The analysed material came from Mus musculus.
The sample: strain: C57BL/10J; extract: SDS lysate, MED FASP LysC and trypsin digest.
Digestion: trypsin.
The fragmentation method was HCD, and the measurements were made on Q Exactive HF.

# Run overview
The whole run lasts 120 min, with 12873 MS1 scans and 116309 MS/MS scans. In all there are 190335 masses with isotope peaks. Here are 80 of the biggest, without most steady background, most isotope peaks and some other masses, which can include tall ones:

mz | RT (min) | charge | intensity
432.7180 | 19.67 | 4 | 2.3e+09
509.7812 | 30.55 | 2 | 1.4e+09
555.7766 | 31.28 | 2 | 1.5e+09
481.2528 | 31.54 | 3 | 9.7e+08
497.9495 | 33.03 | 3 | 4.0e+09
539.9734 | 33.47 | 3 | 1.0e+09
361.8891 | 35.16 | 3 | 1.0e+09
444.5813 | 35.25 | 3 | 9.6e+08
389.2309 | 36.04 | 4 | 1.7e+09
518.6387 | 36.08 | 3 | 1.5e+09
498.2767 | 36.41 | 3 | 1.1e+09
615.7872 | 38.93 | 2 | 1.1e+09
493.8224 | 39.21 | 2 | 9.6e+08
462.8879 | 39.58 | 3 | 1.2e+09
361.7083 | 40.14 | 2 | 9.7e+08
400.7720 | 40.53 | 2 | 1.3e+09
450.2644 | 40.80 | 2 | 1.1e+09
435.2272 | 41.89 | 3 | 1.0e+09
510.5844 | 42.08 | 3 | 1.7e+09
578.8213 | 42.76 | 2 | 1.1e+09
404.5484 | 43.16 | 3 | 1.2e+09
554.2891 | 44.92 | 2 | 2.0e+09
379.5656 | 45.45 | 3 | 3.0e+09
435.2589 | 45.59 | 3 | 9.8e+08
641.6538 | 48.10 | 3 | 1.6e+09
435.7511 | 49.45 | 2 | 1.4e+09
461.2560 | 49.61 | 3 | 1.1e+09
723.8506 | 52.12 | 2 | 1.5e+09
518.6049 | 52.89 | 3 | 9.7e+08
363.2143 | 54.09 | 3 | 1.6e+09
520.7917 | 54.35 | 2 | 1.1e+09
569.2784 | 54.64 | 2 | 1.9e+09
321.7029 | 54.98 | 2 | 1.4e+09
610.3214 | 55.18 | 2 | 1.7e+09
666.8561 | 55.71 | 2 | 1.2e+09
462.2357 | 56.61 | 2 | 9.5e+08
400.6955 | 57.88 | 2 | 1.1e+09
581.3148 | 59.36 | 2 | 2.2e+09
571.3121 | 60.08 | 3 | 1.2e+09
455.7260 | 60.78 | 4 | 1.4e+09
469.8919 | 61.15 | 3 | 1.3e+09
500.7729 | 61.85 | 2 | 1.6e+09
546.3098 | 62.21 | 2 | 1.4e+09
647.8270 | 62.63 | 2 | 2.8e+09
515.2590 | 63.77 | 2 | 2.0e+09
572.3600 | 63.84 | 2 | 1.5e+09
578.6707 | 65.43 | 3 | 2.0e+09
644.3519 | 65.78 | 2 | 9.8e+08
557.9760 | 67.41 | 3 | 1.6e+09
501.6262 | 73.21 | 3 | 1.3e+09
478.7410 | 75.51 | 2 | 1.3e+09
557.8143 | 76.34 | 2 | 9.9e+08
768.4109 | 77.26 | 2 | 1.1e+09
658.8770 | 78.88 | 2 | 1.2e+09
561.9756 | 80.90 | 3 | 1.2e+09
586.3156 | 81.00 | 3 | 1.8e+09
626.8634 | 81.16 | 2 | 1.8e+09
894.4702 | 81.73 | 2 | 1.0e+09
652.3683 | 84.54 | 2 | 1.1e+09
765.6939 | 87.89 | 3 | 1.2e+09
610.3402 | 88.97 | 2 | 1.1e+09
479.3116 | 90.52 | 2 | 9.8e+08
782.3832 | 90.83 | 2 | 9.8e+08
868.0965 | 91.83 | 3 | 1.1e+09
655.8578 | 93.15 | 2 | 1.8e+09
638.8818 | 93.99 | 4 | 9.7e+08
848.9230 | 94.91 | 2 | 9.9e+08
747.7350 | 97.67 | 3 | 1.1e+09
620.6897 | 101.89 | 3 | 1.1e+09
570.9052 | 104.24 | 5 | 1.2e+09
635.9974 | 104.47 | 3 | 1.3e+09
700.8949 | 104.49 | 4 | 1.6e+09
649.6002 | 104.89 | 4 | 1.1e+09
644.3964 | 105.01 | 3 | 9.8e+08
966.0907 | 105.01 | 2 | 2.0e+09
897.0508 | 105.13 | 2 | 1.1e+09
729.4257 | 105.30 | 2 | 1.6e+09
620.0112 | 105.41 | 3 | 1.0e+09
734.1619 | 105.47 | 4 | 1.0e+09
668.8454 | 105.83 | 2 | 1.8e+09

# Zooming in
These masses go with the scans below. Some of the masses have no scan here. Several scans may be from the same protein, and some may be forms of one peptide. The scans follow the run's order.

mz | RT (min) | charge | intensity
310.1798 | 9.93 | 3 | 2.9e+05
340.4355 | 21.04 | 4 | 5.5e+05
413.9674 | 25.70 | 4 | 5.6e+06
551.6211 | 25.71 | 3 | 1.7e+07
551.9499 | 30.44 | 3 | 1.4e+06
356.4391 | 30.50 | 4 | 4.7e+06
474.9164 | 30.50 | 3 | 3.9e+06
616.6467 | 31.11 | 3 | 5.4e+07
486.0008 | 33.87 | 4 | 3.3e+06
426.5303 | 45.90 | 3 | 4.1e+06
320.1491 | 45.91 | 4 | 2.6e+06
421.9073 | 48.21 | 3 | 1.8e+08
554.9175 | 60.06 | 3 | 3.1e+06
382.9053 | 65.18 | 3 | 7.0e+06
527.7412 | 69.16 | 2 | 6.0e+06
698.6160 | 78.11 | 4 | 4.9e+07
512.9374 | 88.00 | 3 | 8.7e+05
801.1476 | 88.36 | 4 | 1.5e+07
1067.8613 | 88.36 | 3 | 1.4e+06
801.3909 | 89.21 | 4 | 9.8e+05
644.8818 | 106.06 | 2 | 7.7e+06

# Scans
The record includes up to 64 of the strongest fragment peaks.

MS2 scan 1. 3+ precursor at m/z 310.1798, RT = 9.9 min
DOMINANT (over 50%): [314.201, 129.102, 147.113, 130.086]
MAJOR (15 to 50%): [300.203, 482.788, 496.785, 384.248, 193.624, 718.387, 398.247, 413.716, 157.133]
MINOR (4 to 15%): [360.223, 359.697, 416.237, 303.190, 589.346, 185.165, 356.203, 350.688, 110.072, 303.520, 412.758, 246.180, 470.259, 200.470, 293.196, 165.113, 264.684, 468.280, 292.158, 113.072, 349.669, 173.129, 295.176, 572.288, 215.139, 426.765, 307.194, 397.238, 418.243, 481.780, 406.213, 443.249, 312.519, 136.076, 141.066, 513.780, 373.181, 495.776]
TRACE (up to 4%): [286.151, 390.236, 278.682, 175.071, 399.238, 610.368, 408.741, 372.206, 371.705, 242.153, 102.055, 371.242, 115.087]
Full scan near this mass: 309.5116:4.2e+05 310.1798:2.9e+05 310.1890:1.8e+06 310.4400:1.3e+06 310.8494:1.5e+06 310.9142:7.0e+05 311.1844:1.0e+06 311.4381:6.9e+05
Putative peptide: none found

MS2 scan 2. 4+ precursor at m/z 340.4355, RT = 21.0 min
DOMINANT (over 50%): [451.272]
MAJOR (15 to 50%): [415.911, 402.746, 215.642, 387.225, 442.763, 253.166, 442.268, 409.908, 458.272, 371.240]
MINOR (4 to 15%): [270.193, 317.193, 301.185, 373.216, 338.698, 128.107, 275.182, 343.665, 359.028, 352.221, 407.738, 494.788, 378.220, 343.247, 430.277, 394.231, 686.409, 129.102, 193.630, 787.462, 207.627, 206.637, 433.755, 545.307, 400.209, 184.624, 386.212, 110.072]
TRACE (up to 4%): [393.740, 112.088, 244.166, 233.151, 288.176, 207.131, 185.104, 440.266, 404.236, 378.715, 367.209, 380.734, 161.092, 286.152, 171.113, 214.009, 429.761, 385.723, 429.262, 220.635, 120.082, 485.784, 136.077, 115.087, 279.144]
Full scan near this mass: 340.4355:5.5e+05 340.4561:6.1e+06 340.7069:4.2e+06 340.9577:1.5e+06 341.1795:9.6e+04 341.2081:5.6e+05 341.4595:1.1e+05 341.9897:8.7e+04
Putative peptide: RRDEELIYHK [90%]
Assigned peaks:
mz,ion
279.14,b4++
343.67,b5++
400.21,b6++
129.10,y1-H2O+
110.07,imm H
112.09,imm R-NH3
136.08,imm Y

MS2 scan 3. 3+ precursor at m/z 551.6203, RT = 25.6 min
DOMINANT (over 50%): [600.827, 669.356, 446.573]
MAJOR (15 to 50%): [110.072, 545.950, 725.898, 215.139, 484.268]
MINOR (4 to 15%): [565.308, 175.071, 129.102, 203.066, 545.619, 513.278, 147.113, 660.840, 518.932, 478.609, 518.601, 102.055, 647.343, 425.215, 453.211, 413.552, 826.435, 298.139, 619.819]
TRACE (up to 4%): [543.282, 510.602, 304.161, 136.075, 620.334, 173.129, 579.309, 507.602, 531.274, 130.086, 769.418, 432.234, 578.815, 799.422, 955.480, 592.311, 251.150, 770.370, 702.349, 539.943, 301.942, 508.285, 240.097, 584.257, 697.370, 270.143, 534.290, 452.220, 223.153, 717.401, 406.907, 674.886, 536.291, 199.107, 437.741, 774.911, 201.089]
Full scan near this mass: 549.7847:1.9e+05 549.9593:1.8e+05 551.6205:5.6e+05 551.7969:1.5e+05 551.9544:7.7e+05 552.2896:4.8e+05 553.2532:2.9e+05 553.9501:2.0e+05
Putative peptide: DSLHANTANRRTTPV [99%]
Assigned peaks:
mz,ion
215.14,y2+
508.29,y9++
565.31,y10++
600.83,y11++
669.36,y12++
446.57,y12+++
725.90,y13++
484.27,y13+++
769.42,y14++
513.28,y14+++
203.07,b2+
453.21,b4+
592.31,y11-NH3++
660.84,y12-NH3++
298.14,b3-H2O+
175.07,a2+
425.22,a4+
545.62,prec-H2O+++
545.95,prec-NH3+++
199.11,int(TP)
251.15,int(LH)
110.07,imm H

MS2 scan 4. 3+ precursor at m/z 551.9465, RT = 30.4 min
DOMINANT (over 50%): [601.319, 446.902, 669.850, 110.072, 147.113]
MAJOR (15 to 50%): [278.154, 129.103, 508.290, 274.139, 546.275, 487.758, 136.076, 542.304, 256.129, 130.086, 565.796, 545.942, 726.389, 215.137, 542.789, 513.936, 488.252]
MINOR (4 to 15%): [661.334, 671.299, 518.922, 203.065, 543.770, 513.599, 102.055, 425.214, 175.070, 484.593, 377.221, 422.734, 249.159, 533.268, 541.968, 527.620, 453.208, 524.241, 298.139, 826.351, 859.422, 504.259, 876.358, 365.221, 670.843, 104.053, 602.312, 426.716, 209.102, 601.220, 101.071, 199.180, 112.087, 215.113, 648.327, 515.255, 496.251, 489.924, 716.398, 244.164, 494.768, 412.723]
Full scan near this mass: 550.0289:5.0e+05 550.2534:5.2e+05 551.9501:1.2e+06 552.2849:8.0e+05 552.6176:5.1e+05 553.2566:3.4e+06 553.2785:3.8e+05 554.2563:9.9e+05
Compared with scan 3, this peptide measures about 0.98 Da heavier. Recurring here: that scan's b2+, b4+, y2+ and y9++. Shifted by that mass, divided by the ion's charge: that scan's y10++ to 565.80, y11++ to 601.32, y12++ to 669.85, y12+++ to 446.90, y13++ to 726.39.
Putative peptide: DSLHAN[+0.9840]TANRRTTPV [50%]; else DSLHANTAN[+0.9840]RRTTPV [45%]
The doubt is over which residue is modified.
Assigned peaks (top candidate):
mz,ion
215.14,y2+
365.22,y6++
508.29,y9++
565.80,y10++
601.32,y11++
669.85,y12++
446.90,y12+++
726.39,y13++
484.59,y13+++
203.07,b2+
453.21,b4+
524.24,b5+
661.33,y12-NH3++
298.14,b3-H2O+
175.07,a2+
425.21,a4+
496.25,a5+
545.94,prec-H2O+++
546.28,prec-NH3+++
209.10,int(HA)
110.07,imm H
112.09,imm R-NH3

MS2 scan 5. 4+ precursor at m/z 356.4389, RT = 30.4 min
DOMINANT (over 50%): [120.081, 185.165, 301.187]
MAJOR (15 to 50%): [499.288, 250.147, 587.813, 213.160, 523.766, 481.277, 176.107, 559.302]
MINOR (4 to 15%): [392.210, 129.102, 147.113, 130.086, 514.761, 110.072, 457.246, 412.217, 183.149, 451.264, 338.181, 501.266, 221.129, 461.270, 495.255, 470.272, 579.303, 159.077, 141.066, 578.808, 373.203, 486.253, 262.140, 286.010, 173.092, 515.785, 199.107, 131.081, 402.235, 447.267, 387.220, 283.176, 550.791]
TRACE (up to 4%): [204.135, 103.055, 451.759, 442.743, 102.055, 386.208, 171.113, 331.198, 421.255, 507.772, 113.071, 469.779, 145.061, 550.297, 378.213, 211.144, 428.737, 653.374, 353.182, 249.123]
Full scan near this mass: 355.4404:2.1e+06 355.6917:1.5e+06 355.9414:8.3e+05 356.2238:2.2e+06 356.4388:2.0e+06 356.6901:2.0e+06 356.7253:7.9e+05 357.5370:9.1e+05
Putative peptide: FTGSEIRVRDDK [99%]
Assigned peaks:
mz,ion
147.11,y1+
262.14,y2+
451.26,y7++
515.79,y8++
559.30,y9++
373.20,y9+++
587.81,y10++
392.21,y10+++
249.12,b2+
129.10,y1-H2O+
130.09,y1-NH3+
386.21,y6-NH3++
550.30,y9-H2O++
550.79,y9-NH3++
578.81,y10-H2O++
579.30,y10-NH3++
221.13,a2+
102.06,imm E
120.08,imm F

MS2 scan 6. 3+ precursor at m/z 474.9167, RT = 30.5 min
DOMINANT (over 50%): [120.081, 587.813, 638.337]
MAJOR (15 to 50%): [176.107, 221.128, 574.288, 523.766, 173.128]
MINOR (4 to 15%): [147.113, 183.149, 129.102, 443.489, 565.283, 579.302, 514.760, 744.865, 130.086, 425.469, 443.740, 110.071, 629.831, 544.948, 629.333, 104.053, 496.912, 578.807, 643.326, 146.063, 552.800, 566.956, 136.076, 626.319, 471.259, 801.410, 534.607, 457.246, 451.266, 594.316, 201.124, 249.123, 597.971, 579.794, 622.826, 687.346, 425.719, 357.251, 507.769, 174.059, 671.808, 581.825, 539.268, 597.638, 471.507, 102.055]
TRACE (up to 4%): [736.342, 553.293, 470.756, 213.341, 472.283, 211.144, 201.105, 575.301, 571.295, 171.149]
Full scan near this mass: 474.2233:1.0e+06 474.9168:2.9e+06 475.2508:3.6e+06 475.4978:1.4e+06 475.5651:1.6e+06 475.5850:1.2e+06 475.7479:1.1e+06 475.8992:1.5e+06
The same neutral mass as scan 5, at another charge and at about the same time. Shared peaks include scan 5's b2+, y1+, y7++ and y10++.
Putative peptide: FTGSEIRVRDDK [90%]
Assigned peaks:
mz,ion
147.11,y1+
451.27,y7++
587.81,y10++
638.34,y11++
249.12,b2+
129.10,y1-H2O+
130.09,y1-NH3+
578.81,y10-H2O++
579.30,y10-NH3++
629.33,y11-H2O++
221.13,a2+
102.06,imm E
120.08,imm F
629.83,y11-H2O++ isotope

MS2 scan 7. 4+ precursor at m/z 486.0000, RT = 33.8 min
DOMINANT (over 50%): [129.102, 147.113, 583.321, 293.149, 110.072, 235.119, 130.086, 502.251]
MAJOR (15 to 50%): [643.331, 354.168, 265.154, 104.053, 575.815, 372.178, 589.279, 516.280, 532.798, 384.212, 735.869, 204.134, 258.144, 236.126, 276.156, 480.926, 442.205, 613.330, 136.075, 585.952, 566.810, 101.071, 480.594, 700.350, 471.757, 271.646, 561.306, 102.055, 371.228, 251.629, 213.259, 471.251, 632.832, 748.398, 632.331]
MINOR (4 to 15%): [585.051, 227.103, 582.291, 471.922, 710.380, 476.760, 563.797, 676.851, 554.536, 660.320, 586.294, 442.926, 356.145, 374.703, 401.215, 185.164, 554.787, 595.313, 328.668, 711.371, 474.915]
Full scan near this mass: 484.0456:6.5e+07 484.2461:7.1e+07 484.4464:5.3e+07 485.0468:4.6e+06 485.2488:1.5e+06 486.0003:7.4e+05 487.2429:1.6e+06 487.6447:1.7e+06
Putative peptide: HPHVANPRLQMASPEEK [99%]
Assigned peaks:
mz,ion
147.11,y1+
276.16,y2+
502.25,y4+
251.63,y4++
589.28,y5+
660.32,y6+
643.33,y11++
700.35,y12++
735.87,y13++
235.12,b2+
372.18,b3+
471.25,b4+
236.13,b4++
271.65,b5++
328.67,b6++
575.82,b10++
384.21,b10+++
676.85,b12++
129.10,y1-H2O+
130.09,y1-NH3+
258.14,y2-H2O+
586.29,y10-NH3++
354.17,b3-H2O+
566.81,b10-H2O++
632.33,b11-H2O++
711.37,b13-H2O++
227.10,int(PE)
356.15,int(PEE)
101.07,imm Q
102.06,imm E
104.05,imm M
110.07,imm H
632.83,b11-H2O++ isotope

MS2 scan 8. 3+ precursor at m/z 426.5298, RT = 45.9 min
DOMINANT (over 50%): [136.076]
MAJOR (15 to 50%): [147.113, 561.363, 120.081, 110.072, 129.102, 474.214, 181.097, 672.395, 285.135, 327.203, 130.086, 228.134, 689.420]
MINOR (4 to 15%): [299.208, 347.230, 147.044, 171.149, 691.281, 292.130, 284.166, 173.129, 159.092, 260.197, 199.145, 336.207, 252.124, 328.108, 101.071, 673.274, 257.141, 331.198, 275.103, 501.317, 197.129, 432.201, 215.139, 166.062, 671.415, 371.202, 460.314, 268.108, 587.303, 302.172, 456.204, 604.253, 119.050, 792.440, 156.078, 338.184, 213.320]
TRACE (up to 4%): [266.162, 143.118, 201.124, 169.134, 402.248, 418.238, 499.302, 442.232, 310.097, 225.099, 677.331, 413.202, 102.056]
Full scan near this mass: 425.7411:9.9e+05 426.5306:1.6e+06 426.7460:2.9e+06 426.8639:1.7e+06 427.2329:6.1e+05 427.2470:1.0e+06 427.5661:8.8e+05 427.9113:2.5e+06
Putative peptide: FHFGDSLCSHK [99%]
Assigned peaks:
mz,ion
147.11,y1+
371.20,y3+
474.21,y4+
587.30,y5+
285.14,b2+
432.20,b3+
604.25,b5+
691.28,b6+
129.10,y1-H2O+
130.09,y1-NH3+
266.16,y2-H2O+
456.20,y4-H2O+
673.27,b6-H2O+
257.14,a2+
310.10,int(CSH-H2O)
328.11,int(CSH)
110.07,imm H
120.08,imm F

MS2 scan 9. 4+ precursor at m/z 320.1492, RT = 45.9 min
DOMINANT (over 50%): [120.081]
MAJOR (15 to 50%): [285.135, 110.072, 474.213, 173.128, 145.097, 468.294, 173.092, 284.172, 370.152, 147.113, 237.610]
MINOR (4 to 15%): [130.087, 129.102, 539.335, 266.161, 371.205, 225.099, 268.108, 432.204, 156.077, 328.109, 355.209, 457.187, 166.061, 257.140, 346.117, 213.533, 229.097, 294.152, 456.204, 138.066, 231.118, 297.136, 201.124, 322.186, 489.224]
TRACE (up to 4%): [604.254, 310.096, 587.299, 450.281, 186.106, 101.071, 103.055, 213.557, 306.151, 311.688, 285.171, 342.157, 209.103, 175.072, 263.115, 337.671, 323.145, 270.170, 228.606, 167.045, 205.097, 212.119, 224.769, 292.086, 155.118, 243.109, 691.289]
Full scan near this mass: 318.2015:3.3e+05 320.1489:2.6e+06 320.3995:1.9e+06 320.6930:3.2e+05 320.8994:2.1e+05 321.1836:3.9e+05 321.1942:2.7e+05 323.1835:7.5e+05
The same neutral mass as scan 8, in a different charge state and at about the same time. The peaks in common include scan 8's b2+, b3+, b5+, b6+, y1+, y3+, y4+ and y5+.
Putative peptide: FHFGDSLCSHK [99%]
Assigned peaks:
mz,ion
147.11,y1+
284.17,y2+
371.21,y3+
186.11,y3++
474.21,y4+
237.61,y4++
587.30,y5+
294.15,y5++
337.67,y6++
285.14,b2+
432.20,b3+
489.22,b4+
604.25,b5+
691.29,b6+
129.10,y1-H2O+
130.09,y1-NH3+
266.16,y2-H2O+
456.20,y4-H2O+
457.19,y4-NH3+
228.61,y4-H2O++
229.10,y4-NH3++
257.14,a2+
173.13,int(SL-CO)
201.12,int(SL)
205.10,int(FG)
225.10,int(SH)
310.10,int(CSH-H2O)
328.11,int(CSH)
342.16,int(HFG)
110.07,imm H
120.08,imm F

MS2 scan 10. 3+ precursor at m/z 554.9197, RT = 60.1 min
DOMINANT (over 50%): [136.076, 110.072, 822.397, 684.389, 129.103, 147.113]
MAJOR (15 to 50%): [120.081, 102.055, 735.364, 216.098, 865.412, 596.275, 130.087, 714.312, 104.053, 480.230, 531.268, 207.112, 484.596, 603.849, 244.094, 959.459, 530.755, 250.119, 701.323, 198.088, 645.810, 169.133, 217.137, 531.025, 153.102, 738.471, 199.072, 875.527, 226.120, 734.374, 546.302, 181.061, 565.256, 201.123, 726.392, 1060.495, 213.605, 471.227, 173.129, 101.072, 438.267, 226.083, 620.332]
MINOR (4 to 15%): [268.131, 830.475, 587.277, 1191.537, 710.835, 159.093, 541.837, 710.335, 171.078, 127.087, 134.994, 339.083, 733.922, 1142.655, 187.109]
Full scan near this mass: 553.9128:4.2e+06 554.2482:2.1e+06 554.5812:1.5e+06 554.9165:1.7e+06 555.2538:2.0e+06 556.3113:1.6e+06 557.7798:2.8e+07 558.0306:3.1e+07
Putative peptide: NEEVMTHSGLWRTC [99%]
Assigned peaks:
mz,ion
565.26,y4+
735.36,y6+
822.40,y7+
959.46,y8+
480.23,y8++
1060.50,y9+
530.76,y9++
1191.54,y10+
596.28,y10++
645.81,y11++
710.34,y12++
244.09,b2+
471.23,y8-H2O++
587.28,y10-H2O++
701.32,y12-H2O++
226.08,b2-H2O+
216.10,a2+
102.06,imm E
104.05,imm M
110.07,imm H
159.09,imm W
710.84,y12++ isotope

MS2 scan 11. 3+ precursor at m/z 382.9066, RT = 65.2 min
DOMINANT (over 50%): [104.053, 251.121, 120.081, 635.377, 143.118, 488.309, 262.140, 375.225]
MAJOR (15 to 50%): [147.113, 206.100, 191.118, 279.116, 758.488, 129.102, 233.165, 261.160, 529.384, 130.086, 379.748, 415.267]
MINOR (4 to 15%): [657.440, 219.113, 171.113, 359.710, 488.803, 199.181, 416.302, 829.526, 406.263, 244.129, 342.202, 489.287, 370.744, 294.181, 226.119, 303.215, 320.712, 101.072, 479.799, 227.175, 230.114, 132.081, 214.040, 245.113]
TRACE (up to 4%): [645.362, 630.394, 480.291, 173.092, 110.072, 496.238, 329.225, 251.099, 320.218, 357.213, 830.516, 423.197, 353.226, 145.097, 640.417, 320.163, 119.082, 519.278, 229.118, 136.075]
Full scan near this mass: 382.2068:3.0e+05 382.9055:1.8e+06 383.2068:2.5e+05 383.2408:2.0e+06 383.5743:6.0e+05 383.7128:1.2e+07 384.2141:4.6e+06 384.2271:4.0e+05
Putative peptide: GLFATQLIRK [99%]
Assigned peaks:
mz,ion
147.11,y1+
303.22,y2+
416.30,y3+
529.38,y4+
657.44,y5+
329.23,y5++
758.49,y6+
379.75,y6++
829.53,y7+
415.27,y7++
488.80,y8++
171.11,b2+
129.10,y1-H2O+
130.09,y1-NH3+
640.42,y5-NH3+
320.71,y5-NH3++
370.74,y6-H2O++
406.26,y7-H2O++
479.80,y8-H2O++
480.29,y8-NH3++
143.12,a2+
320.16,int(FAT)
101.07,imm Q
120.08,imm F

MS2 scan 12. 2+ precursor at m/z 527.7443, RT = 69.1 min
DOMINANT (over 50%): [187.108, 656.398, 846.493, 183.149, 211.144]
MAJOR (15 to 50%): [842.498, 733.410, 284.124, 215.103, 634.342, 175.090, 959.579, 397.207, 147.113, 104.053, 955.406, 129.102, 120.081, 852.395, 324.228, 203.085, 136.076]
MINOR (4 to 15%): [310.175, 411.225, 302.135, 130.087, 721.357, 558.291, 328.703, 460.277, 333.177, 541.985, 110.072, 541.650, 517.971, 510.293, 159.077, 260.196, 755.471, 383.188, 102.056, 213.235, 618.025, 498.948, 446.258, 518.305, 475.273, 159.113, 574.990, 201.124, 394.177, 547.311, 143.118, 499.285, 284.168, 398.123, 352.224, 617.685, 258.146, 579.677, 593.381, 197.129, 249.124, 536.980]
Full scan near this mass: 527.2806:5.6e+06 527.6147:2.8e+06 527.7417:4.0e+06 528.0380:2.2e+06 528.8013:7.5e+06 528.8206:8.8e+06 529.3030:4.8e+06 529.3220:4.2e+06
Putative peptide: VCMYFTYK [99%]
Assigned peaks:
mz,ion
147.11,y1+
310.18,y2+
411.23,y3+
558.29,y4+
721.36,y5+
852.40,y6+
955.41,y7+
203.09,b2+
129.10,y1-H2O+
130.09,y1-NH3+
175.09,a2+
104.05,imm M
120.08,imm F
136.08,imm Y

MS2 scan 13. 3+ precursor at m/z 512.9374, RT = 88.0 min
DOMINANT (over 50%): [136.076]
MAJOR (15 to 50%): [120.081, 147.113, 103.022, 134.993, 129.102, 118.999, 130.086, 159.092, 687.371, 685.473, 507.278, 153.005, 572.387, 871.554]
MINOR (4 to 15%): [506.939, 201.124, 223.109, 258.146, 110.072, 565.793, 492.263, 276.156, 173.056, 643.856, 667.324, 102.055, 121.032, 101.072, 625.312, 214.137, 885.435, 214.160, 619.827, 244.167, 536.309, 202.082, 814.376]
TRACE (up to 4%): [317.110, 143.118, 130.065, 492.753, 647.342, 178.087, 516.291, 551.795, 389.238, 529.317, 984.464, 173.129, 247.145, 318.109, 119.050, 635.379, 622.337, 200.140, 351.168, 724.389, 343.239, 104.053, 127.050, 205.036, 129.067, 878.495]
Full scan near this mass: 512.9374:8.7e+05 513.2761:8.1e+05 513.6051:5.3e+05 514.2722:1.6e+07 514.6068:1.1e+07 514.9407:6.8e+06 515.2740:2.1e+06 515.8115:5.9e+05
Putative peptide: YSNDWWIGRLVK [99%]
Assigned peaks:
mz,ion
147.11,y1+
572.39,y5+
685.47,y6+
343.24,y6++
871.55,y7+
529.32,y8++
643.86,y10++
687.37,y11++
129.10,y1-H2O+
130.09,y1-NH3+
223.11,a2+
506.94,prec-H2O+++
202.08,int(SN)
317.11,int(SND)
136.08,imm Y
159.09,imm W
507.28,prec-H2O+++ isotope

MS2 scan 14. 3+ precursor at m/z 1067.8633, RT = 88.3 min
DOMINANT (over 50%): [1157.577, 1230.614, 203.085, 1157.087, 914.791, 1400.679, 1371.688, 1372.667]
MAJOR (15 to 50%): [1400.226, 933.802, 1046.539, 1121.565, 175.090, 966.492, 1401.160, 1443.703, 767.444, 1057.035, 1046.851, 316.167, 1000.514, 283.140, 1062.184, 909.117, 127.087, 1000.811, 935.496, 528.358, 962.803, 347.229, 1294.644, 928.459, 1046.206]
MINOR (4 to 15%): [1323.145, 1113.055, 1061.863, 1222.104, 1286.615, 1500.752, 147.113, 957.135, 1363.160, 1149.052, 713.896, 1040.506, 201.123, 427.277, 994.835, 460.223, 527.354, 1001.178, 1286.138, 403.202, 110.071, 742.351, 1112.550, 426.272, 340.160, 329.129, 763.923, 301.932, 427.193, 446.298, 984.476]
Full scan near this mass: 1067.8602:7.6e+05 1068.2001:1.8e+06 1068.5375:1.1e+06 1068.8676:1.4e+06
Putative peptide: AMLSGPGQFAENETNEVNFREIPSHVLSK [99%]
Assigned peaks:
mz,ion
147.11,y1+
347.23,y3+
446.30,y4+
767.44,y7+
713.90,y12++
935.50,y16++
1057.04,y18++
1121.57,y19++
1157.09,y20++
1230.61,y21++
1294.64,y22++
1323.15,y23++
1371.69,y24++
1443.70,y26++
962.80,y26+++
203.09,b2+
316.17,b3+
403.20,b4+
460.22,b5+
742.35,b8+
1112.55,y19-H2O++
1113.06,y19-NH3++
1222.10,y21-NH3++
1286.14,y22-NH3++
1363.16,y24-NH3++
175.09,a2+
1061.86,prec-H2O+++
1062.18,prec-NH3+++
201.12,int(LS)
283.14,int(PGQ)
340.16,int(GPGQ)
110.07,imm H

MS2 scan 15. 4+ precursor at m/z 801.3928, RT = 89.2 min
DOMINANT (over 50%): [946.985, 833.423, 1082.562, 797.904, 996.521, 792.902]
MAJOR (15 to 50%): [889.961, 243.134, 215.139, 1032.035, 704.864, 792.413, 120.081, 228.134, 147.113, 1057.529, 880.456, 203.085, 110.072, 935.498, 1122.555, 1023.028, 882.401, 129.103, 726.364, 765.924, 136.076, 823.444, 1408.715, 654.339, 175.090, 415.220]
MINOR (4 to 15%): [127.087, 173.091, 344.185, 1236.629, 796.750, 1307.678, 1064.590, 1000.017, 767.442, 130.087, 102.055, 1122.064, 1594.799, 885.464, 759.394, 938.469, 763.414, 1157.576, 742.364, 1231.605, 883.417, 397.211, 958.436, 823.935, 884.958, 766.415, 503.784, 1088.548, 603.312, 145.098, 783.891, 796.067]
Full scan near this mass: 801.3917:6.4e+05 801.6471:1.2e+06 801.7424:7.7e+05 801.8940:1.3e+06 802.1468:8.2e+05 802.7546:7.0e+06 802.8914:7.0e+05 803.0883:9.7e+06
Compared with scan 14, the neutral mass is about 0.97 Da heavier. The peaks in common include that scan's b2+, b8+, y1+, y7+ and y16++. Moved by the same mass, divided by the ion's charge: that scan's y18++ to 1057.53, y19++ to 1122.06, y20++ to 1157.58.
Putative peptide: AMLSGPGQFAEN[+0.9840]ETNEVNFREIPSHVLSK [85%]
Assigned peaks:
mz,ion
147.11,y1+
767.44,y7+
763.41,y13++
884.96,y15++
935.50,y16++
1000.02,y17++
1057.53,y18++
1122.06,y19++
1157.58,y20++
203.09,b2+
742.36,b8+
129.10,y1-H2O+
130.09,y1-NH3+
215.14,y4-NH3++
175.09,a2+
102.06,imm E
110.07,imm H
120.08,imm F
885.46,y15++ isotope

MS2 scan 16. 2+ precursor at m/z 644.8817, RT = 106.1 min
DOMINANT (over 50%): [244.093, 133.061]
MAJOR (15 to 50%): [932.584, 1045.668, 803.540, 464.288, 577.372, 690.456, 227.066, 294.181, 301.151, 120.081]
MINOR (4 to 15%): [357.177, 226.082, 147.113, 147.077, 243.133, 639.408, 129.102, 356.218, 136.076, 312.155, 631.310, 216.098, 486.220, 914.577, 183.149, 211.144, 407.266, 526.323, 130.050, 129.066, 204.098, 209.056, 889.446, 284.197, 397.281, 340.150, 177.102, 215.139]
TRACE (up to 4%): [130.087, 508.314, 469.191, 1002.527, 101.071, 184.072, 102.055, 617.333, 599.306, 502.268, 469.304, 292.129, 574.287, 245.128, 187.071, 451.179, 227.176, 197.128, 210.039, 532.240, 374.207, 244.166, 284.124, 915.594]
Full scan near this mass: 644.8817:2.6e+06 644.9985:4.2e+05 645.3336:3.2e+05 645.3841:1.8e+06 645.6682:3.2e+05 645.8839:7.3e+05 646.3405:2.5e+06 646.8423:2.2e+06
Putative peptide: DQLELLLGLFK [99%]
Assigned peaks:
mz,ion
147.11,y1+
294.18,y2+
407.27,y3+
464.29,y4+
577.37,y5+
690.46,y6+
803.54,y7+
932.58,y8+
1045.67,y9+
244.09,b2+
357.18,b3+
486.22,b4+
599.31,b5+
129.10,y1-H2O+
130.09,y1-NH3+
914.58,y8-H2O+
226.08,b2-H2O+
227.07,b2-NH3+
340.15,b3-NH3+
469.19,b4-NH3+
216.10,a2+
215.14,int(LE-CO)
227.18,int(LL)
243.13,int(LE)
284.20,int(LLG)
356.22,int(LEL)
397.28,int(LLLG)
469.30,int(LELL)
101.07,imm Q
102.06,imm E
120.08,imm F

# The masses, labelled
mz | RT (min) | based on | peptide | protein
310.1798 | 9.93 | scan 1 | unassigned | -
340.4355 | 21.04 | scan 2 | RRDEELIYHK | Ece1
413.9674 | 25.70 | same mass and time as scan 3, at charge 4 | DSLHANTANRRTTPV | Cacng2
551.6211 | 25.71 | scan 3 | DSLHANTANRRTTPV | Cacng2
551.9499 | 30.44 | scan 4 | DSLHAN[+0.9840]TANRRTTPV (site uncertain) | Cacng2
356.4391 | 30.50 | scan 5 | FTGSEIRVRDDK | Pmpcb
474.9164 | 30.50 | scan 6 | FTGSEIRVRDDK | Pmpcb
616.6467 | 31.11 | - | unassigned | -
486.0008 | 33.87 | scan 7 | HPHVANPRLQMASPEEK | Pcid2
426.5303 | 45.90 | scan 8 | FHFGDSLCSHK | Pmpcb
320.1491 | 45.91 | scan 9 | FHFGDSLCSHK | Pmpcb
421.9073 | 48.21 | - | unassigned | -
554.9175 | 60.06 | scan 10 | NEEVMTHSGLWRTC | Cacng2 (or a close relative)
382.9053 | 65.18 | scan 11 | GLFATQLIRK | Smyd5
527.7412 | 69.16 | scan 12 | VCMYFTYK | Eloc
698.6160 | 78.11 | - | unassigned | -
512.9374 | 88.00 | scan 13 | YSNDWWIGRLVK | Cacnb3
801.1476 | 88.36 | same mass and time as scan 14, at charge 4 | AMLSGPGQFAENETNEVNFREIPSHVLSK | Eloc
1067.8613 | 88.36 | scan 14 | AMLSGPGQFAENETNEVNFREIPSHVLSK | Eloc
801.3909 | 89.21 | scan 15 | AMLSGPGQFAEN[+0.9840]ETNEVNFREIPSHVLSK | Eloc
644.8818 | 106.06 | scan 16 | DQLELLLGLFK | Smyd5

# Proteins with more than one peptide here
- Scans 3, 4 and 10: 2 peptides of Voltage-dependent calcium channel gamma-2 subunit (Cacng2, O88602). These scans cover residues 54-67 and 309-323 of its 323 residues. 1 of the peptides could also come from a close relative.
- Scans 5, 6, 8 and 9: 2 peptides of Mitochondrial-processing peptidase subunit beta (Pmpcb, Q9CXT8). These scans cover residues 258-268 and 279-290 of its 489 residues.
- Scans 11 and 16: 2 peptides of Protein-lysine N-trimethyltransferase SMYD5 (Smyd5, Q3TYX3). These scans cover residues 35-44 and 214-224 of its 416 residues.
- Scans 12, 14 and 15: 2 peptides of Elongin-C (Eloc, P83940). These scans cover residues 44-80 of its 112 residues.